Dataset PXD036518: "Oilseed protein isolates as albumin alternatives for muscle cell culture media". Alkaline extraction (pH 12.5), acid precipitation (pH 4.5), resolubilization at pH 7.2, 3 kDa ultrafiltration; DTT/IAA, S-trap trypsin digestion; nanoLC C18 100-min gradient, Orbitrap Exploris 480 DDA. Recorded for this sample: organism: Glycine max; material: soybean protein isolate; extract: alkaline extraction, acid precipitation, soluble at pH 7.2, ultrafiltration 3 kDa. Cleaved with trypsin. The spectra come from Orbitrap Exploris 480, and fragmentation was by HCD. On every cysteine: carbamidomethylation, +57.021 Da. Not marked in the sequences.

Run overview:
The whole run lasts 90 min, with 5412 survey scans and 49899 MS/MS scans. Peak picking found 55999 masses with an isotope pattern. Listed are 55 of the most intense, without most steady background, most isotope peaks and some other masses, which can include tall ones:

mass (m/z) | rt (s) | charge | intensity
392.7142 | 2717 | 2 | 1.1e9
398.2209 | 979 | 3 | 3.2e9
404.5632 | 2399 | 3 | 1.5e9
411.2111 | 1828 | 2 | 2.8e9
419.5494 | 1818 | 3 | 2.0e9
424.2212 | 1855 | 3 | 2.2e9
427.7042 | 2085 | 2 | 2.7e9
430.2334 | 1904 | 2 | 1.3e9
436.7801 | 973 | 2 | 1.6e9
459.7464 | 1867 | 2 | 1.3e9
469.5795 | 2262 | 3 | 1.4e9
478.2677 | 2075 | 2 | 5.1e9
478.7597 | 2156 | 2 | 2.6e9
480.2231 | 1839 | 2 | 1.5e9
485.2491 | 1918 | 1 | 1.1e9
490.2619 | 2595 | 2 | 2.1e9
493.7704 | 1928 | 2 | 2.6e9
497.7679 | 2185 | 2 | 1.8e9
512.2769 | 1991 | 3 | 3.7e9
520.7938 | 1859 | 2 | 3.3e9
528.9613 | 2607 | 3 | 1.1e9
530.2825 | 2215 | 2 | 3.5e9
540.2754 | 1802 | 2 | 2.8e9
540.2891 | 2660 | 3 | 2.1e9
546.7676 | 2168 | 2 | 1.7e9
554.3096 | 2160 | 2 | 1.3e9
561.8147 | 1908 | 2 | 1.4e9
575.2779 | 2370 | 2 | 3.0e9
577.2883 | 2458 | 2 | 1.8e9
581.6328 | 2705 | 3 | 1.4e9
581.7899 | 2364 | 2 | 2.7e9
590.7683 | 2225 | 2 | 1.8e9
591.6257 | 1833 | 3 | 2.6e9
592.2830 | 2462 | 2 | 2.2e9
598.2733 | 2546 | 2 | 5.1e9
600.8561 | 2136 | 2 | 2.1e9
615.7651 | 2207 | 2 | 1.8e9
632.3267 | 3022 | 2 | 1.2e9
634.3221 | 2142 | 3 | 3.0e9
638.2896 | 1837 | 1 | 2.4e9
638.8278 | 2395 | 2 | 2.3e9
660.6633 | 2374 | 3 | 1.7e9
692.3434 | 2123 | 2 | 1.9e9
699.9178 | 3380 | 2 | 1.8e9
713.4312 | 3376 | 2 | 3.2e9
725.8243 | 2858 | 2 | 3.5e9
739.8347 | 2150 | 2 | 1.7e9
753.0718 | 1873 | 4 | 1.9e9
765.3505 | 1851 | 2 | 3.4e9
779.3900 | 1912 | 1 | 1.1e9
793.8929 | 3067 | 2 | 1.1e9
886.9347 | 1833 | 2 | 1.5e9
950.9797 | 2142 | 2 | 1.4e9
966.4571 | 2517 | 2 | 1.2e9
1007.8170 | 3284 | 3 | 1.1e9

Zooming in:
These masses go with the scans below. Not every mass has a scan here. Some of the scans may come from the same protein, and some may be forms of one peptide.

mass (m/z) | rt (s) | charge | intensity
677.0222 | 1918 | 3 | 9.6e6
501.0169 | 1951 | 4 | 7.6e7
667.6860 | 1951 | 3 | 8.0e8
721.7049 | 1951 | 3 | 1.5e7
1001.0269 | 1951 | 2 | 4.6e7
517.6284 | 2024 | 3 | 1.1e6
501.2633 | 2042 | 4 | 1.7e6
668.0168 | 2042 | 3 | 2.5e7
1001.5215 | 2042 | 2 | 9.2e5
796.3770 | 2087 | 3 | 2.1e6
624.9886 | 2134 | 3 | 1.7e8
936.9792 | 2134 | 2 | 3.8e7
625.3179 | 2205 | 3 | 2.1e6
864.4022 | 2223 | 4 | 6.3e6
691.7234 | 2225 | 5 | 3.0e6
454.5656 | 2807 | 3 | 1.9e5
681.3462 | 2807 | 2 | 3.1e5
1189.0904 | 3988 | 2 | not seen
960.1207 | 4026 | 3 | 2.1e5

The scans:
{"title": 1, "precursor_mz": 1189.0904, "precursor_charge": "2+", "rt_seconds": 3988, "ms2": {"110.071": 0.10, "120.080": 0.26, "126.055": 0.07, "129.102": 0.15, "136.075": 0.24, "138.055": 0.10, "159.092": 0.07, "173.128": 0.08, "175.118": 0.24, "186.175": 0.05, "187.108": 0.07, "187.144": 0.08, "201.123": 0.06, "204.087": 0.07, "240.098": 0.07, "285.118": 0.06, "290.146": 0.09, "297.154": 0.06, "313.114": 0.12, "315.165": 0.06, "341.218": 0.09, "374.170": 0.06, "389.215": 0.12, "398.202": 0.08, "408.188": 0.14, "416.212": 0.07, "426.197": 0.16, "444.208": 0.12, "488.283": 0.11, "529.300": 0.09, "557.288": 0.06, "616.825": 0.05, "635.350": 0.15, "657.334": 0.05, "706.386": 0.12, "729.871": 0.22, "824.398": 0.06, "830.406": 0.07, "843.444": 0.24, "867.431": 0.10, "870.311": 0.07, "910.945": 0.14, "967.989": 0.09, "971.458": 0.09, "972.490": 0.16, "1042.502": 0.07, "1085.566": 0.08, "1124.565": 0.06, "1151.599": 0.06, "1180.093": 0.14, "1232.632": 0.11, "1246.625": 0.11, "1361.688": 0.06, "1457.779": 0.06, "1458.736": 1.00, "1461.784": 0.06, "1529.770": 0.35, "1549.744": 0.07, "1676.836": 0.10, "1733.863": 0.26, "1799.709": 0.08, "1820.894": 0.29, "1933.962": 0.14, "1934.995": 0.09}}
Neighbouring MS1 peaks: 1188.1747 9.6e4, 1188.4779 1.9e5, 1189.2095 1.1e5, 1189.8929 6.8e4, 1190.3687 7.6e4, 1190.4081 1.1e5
Shortlist:
* EGGSILSGFAPEFLEHAFVVDR	confident, 99%
Fragment ions:
mz,ion
175.118,y1 +R
290.146,y2 +D
389.215,y3 +V
488.283,y4 +V
635.350,y5 +F
706.386,y6 +A
843.444,y7 +H
972.490,y8 +E
1085.566,y9 +L
1232.632,y10 +F
1361.688,y11 +E
1458.736,y12 +P
729.871,y12^2
1529.770,y13 +A
1676.836,y14 +F
1733.863,y15 +G
867.431,y15^2
1820.894,y16 +S
910.945,y16^2
1933.962,y17 +L
1124.565,y21^2
444.208,b5
557.288,b6 +L
313.114,b4-H2O
426.197,b5-H2O
830.406,b9-H2O
416.212,a5
529.300,a6
1180.093,precursor-H2O^2
173.128,SI-CO internal
201.123,SI internal
315.165,GGSI internal
374.170,PEF internal
110.071,imm. H
120.080,imm. F

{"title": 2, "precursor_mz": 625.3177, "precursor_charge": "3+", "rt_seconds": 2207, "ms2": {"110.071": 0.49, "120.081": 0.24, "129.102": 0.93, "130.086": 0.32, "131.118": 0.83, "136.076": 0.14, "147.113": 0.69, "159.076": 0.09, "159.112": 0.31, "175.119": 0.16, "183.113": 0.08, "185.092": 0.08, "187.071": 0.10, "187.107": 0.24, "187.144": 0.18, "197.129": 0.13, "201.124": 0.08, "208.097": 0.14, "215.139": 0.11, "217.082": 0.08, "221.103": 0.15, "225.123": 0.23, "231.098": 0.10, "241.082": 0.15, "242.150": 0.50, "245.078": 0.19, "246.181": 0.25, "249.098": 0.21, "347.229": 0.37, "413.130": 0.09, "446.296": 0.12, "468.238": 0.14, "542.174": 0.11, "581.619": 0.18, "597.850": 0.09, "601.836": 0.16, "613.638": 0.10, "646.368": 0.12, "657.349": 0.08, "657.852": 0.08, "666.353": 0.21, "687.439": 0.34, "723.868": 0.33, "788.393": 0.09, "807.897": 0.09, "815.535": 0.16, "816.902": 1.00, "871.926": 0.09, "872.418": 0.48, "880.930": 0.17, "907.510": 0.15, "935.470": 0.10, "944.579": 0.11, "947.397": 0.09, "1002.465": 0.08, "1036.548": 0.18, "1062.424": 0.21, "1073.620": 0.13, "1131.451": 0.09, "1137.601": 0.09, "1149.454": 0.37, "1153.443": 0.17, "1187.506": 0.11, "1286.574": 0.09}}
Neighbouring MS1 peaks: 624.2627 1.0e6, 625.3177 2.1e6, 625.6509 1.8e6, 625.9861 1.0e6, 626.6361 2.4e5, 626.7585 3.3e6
Shortlist:
* LQGEN(deam)EEEEKGAIVTVK	confident, 99%
Fragment ions:
mz,ion
147.113,y1 +K
246.181,y2 +V
347.229,y3 +T
446.296,y4 +V
687.439,y7 +GAI
815.535,y8 +K
944.579,y9 +E
1073.620,y10 +E
601.836,y11^2 +E
666.353,y12^2 +E
723.868,y13^2 +N(deam)
788.393,y14^2 +E
816.902,y15^2 +G
880.930,y16^2 +Q
242.150,b2 +LQ
1187.506,b10
129.102,y1-H2O
130.086,y1-NH3
215.139,y4-NH3^2
657.349,y12-H2O^2
807.897,y15-H2O^2
871.926,y16-H2O^2
872.418,y16-NH3^2
225.123,b2-NH3
159.076,GE-CO internal
183.113,VT-H2O internal
187.071,GE internal
201.124,VT internal
217.082,EN(deam)-CO internal
245.078,EN(deam) internal
657.852,y12-H2O^2 13C

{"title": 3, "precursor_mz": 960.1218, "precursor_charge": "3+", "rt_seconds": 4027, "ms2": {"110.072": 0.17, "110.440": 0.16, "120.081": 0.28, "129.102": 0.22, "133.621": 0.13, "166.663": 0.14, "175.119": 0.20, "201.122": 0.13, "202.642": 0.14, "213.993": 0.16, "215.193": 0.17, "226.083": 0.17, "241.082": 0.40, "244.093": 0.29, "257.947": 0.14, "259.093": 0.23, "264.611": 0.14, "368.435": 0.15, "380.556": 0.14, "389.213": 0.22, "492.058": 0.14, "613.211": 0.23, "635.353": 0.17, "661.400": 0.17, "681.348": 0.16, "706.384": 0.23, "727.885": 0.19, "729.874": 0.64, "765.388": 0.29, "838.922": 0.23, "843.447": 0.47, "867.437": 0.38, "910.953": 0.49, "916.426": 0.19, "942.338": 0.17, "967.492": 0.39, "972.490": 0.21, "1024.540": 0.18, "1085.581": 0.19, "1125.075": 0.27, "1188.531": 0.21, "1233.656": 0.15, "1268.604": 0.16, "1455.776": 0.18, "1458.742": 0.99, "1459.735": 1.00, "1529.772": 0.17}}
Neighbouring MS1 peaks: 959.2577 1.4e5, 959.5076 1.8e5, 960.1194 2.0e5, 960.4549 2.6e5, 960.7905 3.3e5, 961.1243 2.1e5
Compared with scan 1, this peptide measures about 501.18 Da heavier. Recurring here: scan 1's y7, y8, y9, y12, y12^2, y13, y15^2 and y16^2.
Shortlist:
* EEENEGGSILSGFAPEFLEHAFVVDR	confident, 99%
Fragment ions:
mz,ion
175.119,y1 +R
389.213,y3 +VD
635.353,y5 +FV
706.384,y6 +A
843.447,y7 +H
972.490,y8 +E
1085.581,y9 +L
681.348,y11^2 +EF
1458.742,y12 +P
729.874,y12^2
1529.772,y13 +A
765.388,y13^2
838.922,y14^2 +F
867.437,y15^2 +G
910.953,y16^2 +S
967.492,y17^2 +L
259.093,b2 +EE
241.082,b2-H2O
613.211,b5-H2O
201.122,SI internal
226.083,EN-H2O internal
244.093,EN internal
110.072,imm. H
120.081,imm. F
1459.735,y12 13C

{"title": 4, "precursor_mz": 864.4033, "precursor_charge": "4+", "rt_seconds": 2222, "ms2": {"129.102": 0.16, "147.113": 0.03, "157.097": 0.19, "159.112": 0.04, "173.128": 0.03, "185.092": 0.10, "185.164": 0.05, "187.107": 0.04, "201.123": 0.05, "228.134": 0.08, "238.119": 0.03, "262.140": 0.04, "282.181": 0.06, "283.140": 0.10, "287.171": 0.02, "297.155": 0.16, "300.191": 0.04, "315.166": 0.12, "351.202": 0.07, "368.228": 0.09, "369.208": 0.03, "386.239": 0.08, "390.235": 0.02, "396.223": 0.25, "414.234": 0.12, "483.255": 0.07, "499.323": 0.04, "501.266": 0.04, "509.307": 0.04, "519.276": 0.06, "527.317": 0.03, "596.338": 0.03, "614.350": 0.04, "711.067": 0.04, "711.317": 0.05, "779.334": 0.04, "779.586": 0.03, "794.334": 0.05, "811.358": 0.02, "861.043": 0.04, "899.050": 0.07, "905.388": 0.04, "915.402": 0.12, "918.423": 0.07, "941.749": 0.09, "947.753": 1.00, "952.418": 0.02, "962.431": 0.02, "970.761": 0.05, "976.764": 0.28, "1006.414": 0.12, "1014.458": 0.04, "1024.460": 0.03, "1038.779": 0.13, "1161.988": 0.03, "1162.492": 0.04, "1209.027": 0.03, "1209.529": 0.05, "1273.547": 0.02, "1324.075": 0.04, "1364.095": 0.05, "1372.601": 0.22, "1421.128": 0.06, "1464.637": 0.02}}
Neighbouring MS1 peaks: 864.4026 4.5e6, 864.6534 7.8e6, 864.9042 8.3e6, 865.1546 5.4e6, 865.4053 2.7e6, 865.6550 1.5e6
Shortlist:
* GGLSVISPPTEEQQQRPEEEEKPDCDEKDK	confident, 99%
Fragment ions:
mz,ion
147.113,y1 +K
262.140,y2 +D
390.235,y3 +K
519.276,y4 +E
794.334,y6 +CD
1006.414,y8 +PD
952.418,y15^2
1209.027,y19^2
1273.547,y20^2 +E
1324.075,y21^2 +T
1372.601,y22^2 +P
915.402,y22^3
1421.128,y23^2 +P
947.753,y23^3
1464.637,y24^2 +S
976.764,y24^3
1014.458,y25^3 +I
228.134,b3 +GGL
315.166,b4 +S
414.234,b5 +V
527.317,b6 +I
614.350,b7 +S
129.102,y1-H2O
187.107,y3-NH3^2
501.266,y4-H2O
1364.095,y22-NH3^2
297.155,b4-H2O
396.223,b5-H2O
509.307,b6-H2O
596.338,b7-H2O
287.171,a4
386.239,a5
499.323,a6
157.097,SP-CO internal
173.128,LS-CO internal
185.092,SP internal
201.123,LS internal
282.181,LSV-H2O internal
300.191,LSV internal
1209.529,y19^2 13C

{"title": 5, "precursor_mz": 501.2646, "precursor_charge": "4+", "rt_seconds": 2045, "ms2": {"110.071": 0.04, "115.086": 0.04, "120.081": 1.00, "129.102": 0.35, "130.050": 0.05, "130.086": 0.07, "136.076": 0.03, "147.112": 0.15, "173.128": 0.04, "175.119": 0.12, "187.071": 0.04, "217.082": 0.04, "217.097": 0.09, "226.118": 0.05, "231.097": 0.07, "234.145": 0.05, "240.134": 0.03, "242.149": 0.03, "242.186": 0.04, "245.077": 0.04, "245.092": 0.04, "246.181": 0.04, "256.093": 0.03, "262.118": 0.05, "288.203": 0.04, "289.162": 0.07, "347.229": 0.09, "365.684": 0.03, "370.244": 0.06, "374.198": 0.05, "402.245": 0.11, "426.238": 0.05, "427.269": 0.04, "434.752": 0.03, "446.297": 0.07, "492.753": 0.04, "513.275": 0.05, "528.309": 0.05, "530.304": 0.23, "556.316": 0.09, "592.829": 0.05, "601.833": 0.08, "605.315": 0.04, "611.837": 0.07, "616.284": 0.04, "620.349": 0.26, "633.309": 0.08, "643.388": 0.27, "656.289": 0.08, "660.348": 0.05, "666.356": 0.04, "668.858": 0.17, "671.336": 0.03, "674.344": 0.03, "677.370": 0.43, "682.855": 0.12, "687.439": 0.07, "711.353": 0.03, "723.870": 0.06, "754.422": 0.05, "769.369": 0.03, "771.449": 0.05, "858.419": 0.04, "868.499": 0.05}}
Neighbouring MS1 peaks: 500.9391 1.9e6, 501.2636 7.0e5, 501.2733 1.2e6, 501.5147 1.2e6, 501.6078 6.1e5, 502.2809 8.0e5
Compared with scan 2, the neutral mass is about 128.10 Da heavier. Recurring here: scan 2's y1, y2, y3, y4, y7, y11^2, y12^2 and y13^2. Moved by the same mass: scan 2's b2 to 370.244 (b3 here).
Shortlist:
* KLQGEN(deam)EEEEKGAIVTVK	confident, 99%
Fragment ions:
mz,ion
147.112,y1 +K
246.181,y2 +V
347.229,y3 +T
446.297,y4 +V
687.439,y7 +GAI
601.833,y11^2
666.356,y12^2 +E
723.870,y13^2 +N(deam)
242.186,b2 +KL
370.244,b3 +Q
427.269,b4 +G
671.336,b6 +EN(deam)
129.102,y1-H2O
130.086,y1-NH3
528.309,y10-H2O^2
592.829,y11-H2O^2

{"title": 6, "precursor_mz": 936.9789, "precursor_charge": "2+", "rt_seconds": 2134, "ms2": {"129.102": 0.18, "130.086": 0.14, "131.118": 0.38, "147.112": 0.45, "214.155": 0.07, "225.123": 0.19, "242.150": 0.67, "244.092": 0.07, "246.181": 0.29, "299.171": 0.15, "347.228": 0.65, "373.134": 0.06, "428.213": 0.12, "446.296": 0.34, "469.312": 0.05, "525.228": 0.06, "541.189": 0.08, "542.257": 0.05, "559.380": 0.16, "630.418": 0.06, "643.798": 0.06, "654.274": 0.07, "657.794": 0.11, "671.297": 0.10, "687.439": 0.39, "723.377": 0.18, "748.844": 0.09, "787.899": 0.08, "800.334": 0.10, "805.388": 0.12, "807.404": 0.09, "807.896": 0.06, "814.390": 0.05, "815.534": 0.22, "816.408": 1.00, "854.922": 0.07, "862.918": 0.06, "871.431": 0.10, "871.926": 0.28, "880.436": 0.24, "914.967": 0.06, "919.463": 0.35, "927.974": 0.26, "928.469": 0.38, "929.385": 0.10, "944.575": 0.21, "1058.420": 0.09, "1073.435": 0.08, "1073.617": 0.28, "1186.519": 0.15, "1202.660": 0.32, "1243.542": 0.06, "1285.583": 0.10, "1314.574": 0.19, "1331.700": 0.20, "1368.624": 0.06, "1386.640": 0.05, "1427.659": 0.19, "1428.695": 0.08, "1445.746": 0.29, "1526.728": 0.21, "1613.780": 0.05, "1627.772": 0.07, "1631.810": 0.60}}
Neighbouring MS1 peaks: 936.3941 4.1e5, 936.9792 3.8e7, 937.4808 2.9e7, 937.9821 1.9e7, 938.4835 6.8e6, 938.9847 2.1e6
Against scan 2, the neutral mass is about 0.99 Da lighter. Shared peaks include scan 2's y1, y2, y3, y4, y7, y8, y9 and y10. Moved by the same mass, divided by the ion's charge: that scan's b10 to 1186.519, y13^2 to 723.377, y14^2 to 787.899, y15^2 to 816.408, y16^2 to 880.436.
Shortlist:
* LQGENEEEEKGAIVTVK	confident, 99%
Fragment ions:
mz,ion
147.112,y1 +K
246.181,y2 +V
347.228,y3 +T
446.296,y4 +V
559.380,y5 +I
630.418,y6 +A
687.439,y7 +G
815.534,y8 +K
944.575,y9 +E
1073.617,y10 +E
1202.660,y11 +E
1331.700,y12 +E
1445.746,y13 +N
723.377,y13^2
787.899,y14^2 +E
1631.810,y15 +G
816.408,y15^2
880.436,y16^2 +Q
242.150,b2 +LQ
299.171,b3 +G
428.213,b4 +E
542.257,b5 +N
671.297,b6 +E
800.334,b7 +E
929.385,b8 +E
1058.420,b9 +E
1186.519,b10 +K
1243.542,b11 +G
1314.574,b12 +A
657.794,b12^2
1427.659,b13 +I
1526.728,b14 +V
1627.772,b15 +T
814.390,b15^2
129.102,y1-H2O
130.086,y1-NH3
807.404,y15-H2O^2
807.896,y15-NH3^2
871.431,y16-H2O^2
871.926,y16-NH3^2
225.123,b2-NH3
525.228,b5-NH3
654.274,b6-NH3
805.388,b15-H2O^2
854.922,b16-H2O^2
214.155,a2
927.974,precursor-H2O^2
928.469,precursor-NH3^2
244.092,EN internal
373.134,ENE internal

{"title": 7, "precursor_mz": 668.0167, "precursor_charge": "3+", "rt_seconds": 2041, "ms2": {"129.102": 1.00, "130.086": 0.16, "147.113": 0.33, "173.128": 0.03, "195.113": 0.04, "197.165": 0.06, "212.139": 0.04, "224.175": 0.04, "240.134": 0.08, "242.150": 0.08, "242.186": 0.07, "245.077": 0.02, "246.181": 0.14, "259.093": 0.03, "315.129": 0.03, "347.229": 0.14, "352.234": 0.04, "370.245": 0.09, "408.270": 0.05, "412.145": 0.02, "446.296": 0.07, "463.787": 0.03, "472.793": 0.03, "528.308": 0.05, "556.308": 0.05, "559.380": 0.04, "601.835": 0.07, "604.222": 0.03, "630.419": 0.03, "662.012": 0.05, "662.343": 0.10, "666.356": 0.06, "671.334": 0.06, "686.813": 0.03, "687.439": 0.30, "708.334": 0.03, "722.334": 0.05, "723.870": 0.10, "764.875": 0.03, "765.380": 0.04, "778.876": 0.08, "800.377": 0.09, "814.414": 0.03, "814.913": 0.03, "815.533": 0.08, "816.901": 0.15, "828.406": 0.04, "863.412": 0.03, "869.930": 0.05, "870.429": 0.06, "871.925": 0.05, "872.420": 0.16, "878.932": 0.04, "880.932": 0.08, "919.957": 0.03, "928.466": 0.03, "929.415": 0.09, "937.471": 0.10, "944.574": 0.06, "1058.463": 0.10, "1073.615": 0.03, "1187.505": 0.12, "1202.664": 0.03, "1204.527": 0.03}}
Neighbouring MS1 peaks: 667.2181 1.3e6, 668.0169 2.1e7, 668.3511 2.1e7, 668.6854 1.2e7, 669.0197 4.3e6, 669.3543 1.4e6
The same neutral mass as scan 5, at another charge and at about the same time. Recurring here: scan 5's y1, y2, y3, y4, y7, y11^2, y12^2 and y13^2.
Shortlist:
* KLQGEN(deam)EEEEKGAIVTVK	confident, 99%
Fragment ions:
mz,ion
147.113,y1 +K
246.181,y2 +V
347.229,y3 +T
446.296,y4 +V
559.380,y5 +I
630.419,y6 +A
687.439,y7 +G
815.533,y8 +K
408.270,y8^2
944.574,y9 +E
472.793,y9^2
1073.615,y10 +E
1202.664,y11 +E
601.835,y11^2
666.356,y12^2 +E
723.870,y13^2 +N(deam)
816.901,y15^2 +GE
880.932,y16^2 +Q
937.471,y17^2 +L
242.186,b2 +KL
370.245,b3 +Q
556.308,b5 +GE
671.334,b6 +N(deam)
800.377,b7 +E
929.415,b8 +E
1058.463,b9 +E
1187.505,b10 +E
686.813,b12^2 +KG
722.334,b13^2 +A
778.876,b14^2 +I
828.406,b15^2 +V
878.932,b16^2 +T
928.466,b17^2 +V
129.102,y1-H2O
130.086,y1-NH3
463.787,y9-H2O^2
528.308,y10-H2O^2
871.925,y16-H2O^2
872.420,y16-NH3^2
224.175,b2-H2O
352.234,b3-H2O
869.930,b16-H2O^2
919.957,b17-NH3^2
662.012,precursor-H2O^3
662.343,precursor-NH3^3
242.150,LQ internal
245.077,EN(deam) internal
259.093,EE internal
315.129,QGE internal
870.429,b16-H2O^2 13C

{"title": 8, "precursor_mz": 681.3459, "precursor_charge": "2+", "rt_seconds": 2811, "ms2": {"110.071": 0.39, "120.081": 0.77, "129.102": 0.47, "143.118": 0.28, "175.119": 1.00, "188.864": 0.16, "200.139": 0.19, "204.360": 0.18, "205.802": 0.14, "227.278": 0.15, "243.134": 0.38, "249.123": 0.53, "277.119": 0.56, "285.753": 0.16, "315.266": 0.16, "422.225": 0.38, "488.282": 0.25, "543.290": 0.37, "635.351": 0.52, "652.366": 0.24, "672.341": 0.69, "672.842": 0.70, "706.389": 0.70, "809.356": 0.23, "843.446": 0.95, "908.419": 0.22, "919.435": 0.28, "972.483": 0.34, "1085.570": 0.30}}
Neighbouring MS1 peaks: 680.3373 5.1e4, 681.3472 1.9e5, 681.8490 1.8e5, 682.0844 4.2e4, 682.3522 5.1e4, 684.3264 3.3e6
Compared with scan 1, the neutral mass is about 1015.49 Da lighter. Recurring here: scan 1's y1, y4, y5, y6, y7, y8 and y9.
Shortlist:
* EFLEHAFVVDR	confident, 99%
Fragment ions:
mz,ion
175.119,y1 +R
488.282,y4 +VVD
635.351,y5 +F
706.389,y6 +A
843.446,y7 +H
422.225,y7^2
972.483,y8 +E
1085.570,y9 +L
543.290,y9^2
277.119,b2 +EF
249.123,a2
672.341,precursor-H2O^2
243.134,LE internal
110.071,imm. H
120.081,imm. F
672.842,precursor-H2O^2 13C

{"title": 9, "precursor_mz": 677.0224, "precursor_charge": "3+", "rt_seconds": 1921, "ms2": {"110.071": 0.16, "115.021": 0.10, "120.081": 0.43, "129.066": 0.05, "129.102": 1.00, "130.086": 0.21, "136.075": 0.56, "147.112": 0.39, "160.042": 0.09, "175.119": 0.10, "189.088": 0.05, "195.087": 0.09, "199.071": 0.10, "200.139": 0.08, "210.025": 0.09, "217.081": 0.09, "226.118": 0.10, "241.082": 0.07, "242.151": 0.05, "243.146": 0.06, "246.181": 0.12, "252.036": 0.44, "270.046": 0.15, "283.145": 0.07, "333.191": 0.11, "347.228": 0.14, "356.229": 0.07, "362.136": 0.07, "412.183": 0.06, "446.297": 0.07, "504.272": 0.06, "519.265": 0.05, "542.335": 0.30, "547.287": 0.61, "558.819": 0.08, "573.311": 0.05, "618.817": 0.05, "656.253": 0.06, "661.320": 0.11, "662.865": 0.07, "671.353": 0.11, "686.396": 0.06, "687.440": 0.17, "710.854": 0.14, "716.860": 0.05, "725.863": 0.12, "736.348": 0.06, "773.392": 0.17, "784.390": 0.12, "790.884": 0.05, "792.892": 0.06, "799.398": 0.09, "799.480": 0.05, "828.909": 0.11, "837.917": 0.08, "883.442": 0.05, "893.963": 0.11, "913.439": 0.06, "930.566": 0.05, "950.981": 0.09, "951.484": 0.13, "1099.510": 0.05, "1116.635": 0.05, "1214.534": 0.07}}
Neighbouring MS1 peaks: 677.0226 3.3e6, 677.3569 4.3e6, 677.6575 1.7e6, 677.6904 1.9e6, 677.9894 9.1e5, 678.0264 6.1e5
Shortlist:
* KLQGENEEEEK(fo)GAIVTVK	doubtful, 25%
* K(fo)LQGENEEEEKGAIVTVK	doubtful, 5%
* other	leaning, 70%
Fragment ions (top candidate):
mz,ion
147.112,y1 +K
246.181,y2 +V
347.228,y3 +T
446.297,y4 +V
687.440,y7 +GAI
950.981,y17^2
799.398,b7
129.102,y1-H2O
130.086,y1-NH3
792.892,y14-H2O^2
951.484,y17^2 13C

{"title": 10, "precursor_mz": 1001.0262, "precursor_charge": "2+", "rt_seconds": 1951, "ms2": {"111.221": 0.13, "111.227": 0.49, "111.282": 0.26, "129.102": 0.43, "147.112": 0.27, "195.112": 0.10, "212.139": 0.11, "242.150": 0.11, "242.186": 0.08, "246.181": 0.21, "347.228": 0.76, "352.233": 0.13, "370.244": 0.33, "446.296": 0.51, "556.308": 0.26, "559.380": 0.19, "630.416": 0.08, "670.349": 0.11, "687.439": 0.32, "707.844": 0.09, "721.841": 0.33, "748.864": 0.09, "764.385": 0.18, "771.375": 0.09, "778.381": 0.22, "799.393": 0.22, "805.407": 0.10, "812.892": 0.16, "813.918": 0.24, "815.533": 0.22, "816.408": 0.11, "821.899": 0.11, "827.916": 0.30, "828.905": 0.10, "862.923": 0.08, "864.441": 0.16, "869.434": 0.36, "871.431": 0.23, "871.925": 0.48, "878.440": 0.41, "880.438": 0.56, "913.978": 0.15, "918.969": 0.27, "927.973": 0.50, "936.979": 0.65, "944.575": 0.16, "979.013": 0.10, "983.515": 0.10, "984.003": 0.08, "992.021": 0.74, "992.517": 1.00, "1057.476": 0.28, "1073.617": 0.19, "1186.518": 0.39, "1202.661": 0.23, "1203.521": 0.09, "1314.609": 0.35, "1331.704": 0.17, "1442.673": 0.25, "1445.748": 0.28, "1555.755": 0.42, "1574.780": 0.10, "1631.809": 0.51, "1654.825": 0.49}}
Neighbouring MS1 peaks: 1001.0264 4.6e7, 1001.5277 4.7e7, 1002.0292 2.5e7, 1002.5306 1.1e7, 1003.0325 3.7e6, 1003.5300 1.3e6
Relative to scan 7, this peptide measures about 0.99 Da lighter. Shared peaks include scan 7's y4, y5, y6, y7, y8, y9, y10 and y11. Shifted by that mass, divided by the ion's charge: that scan's b6 to 670.349, b7 to 799.393, b9 to 1057.476, b10 to 1186.518, b13^2 to 721.841.
Shortlist:
* KLQGENEEEEKGAIVTVK	confident, 99%
Fragment ions:
mz,ion
147.112,y1 +K
246.181,y2 +V
347.228,y3 +T
446.296,y4 +V
559.380,y5 +I
630.416,y6 +A
687.439,y7 +G
815.533,y8 +K
944.575,y9 +E
1073.617,y10 +E
1202.661,y11 +E
1331.704,y12 +E
1445.748,y13 +N
1574.780,y14 +E
1631.809,y15 +G
816.408,y15^2
880.438,y16^2 +Q
936.979,y17^2 +L
242.186,b2 +KL
370.244,b3 +Q
556.308,b5 +GE
670.349,b6 +N
799.393,b7 +E
1057.476,b9 +EE
1186.518,b10 +E
1314.609,b11 +K
1442.673,b13 +GA
721.841,b13^2
1555.755,b14 +I
778.381,b14^2
1654.825,b15 +V
827.916,b15^2
878.440,b16^2 +T
927.973,b17^2 +V
129.102,y1-H2O
871.431,y16-H2O^2
871.925,y16-NH3^2
352.233,b3-H2O
869.434,b16-H2O^2
918.969,b17-H2O^2
992.021,precursor-H2O^2
992.517,precursor-NH3^2
242.150,LQ internal

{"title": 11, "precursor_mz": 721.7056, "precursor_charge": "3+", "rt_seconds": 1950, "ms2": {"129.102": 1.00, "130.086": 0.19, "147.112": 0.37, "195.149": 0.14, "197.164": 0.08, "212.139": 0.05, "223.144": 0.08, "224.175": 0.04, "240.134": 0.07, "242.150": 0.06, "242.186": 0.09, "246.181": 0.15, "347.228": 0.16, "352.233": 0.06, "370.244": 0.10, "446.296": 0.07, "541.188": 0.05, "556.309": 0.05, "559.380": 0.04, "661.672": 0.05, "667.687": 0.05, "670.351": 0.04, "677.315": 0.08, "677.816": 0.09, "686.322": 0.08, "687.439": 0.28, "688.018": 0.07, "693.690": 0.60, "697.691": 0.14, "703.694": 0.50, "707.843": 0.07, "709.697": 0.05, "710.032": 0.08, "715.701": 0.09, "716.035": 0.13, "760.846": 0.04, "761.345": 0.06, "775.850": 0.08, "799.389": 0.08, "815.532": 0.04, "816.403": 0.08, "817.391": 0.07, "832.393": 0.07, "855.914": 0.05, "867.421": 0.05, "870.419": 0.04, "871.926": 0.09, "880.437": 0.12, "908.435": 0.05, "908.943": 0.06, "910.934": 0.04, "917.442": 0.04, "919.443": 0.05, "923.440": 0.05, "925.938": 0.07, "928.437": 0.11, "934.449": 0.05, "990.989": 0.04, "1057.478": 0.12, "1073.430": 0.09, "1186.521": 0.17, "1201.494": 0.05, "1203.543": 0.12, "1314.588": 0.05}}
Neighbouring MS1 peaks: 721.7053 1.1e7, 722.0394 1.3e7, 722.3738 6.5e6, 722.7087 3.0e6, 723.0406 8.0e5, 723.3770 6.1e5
Shortlist: no peptide assigned

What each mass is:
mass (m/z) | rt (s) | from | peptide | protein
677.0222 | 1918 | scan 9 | KLQGENEEEEK(fo)GAIVTVK (only a guess) | GY3, if the peptide is right
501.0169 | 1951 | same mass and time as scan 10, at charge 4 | KLQGENEEEEKGAIVTVK | GY3
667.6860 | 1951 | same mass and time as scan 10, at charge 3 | KLQGENEEEEKGAIVTVK | GY3
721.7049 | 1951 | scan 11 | unknown | -
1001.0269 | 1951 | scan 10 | KLQGENEEEEKGAIVTVK | GY3
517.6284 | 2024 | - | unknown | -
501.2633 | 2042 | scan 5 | KLQGEN(deam)EEEEKGAIVTVK | GY3
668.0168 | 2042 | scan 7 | KLQGEN(deam)EEEEKGAIVTVK | GY3
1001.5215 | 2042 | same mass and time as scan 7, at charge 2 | KLQGEN(deam)EEEEKGAIVTVK | GY3
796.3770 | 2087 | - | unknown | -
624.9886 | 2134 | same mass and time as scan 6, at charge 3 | LQGENEEEEKGAIVTVK | GY3
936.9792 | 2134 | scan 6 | LQGENEEEEKGAIVTVK | GY3
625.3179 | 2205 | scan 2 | LQGEN(deam)EEEEKGAIVTVK | GY3
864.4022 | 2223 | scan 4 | GGLSVISPPTEEQQQRPEEEEKPDCDEKDK | GY3
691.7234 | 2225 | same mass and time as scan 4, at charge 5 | GGLSVISPPTEEQQQRPEEEEKPDCDEKDK | GY3
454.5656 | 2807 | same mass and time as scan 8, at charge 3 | EFLEHAFVVDR | GY3
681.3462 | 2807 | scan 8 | EFLEHAFVVDR | GY3
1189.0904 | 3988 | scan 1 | EGGSILSGFAPEFLEHAFVVDR | GY3
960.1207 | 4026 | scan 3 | EEENEGGSILSGFAPEFLEHAFVVDR | GY3

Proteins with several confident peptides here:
- Scans 1, 2, 3, 4, 5, 6, 7, 8 and 10: 6 peptides of Glycinin G3 (GY3, P11828). These scans cover residues 211-236 and 241-288 of its 481 residues. Scan 9 may belong here too.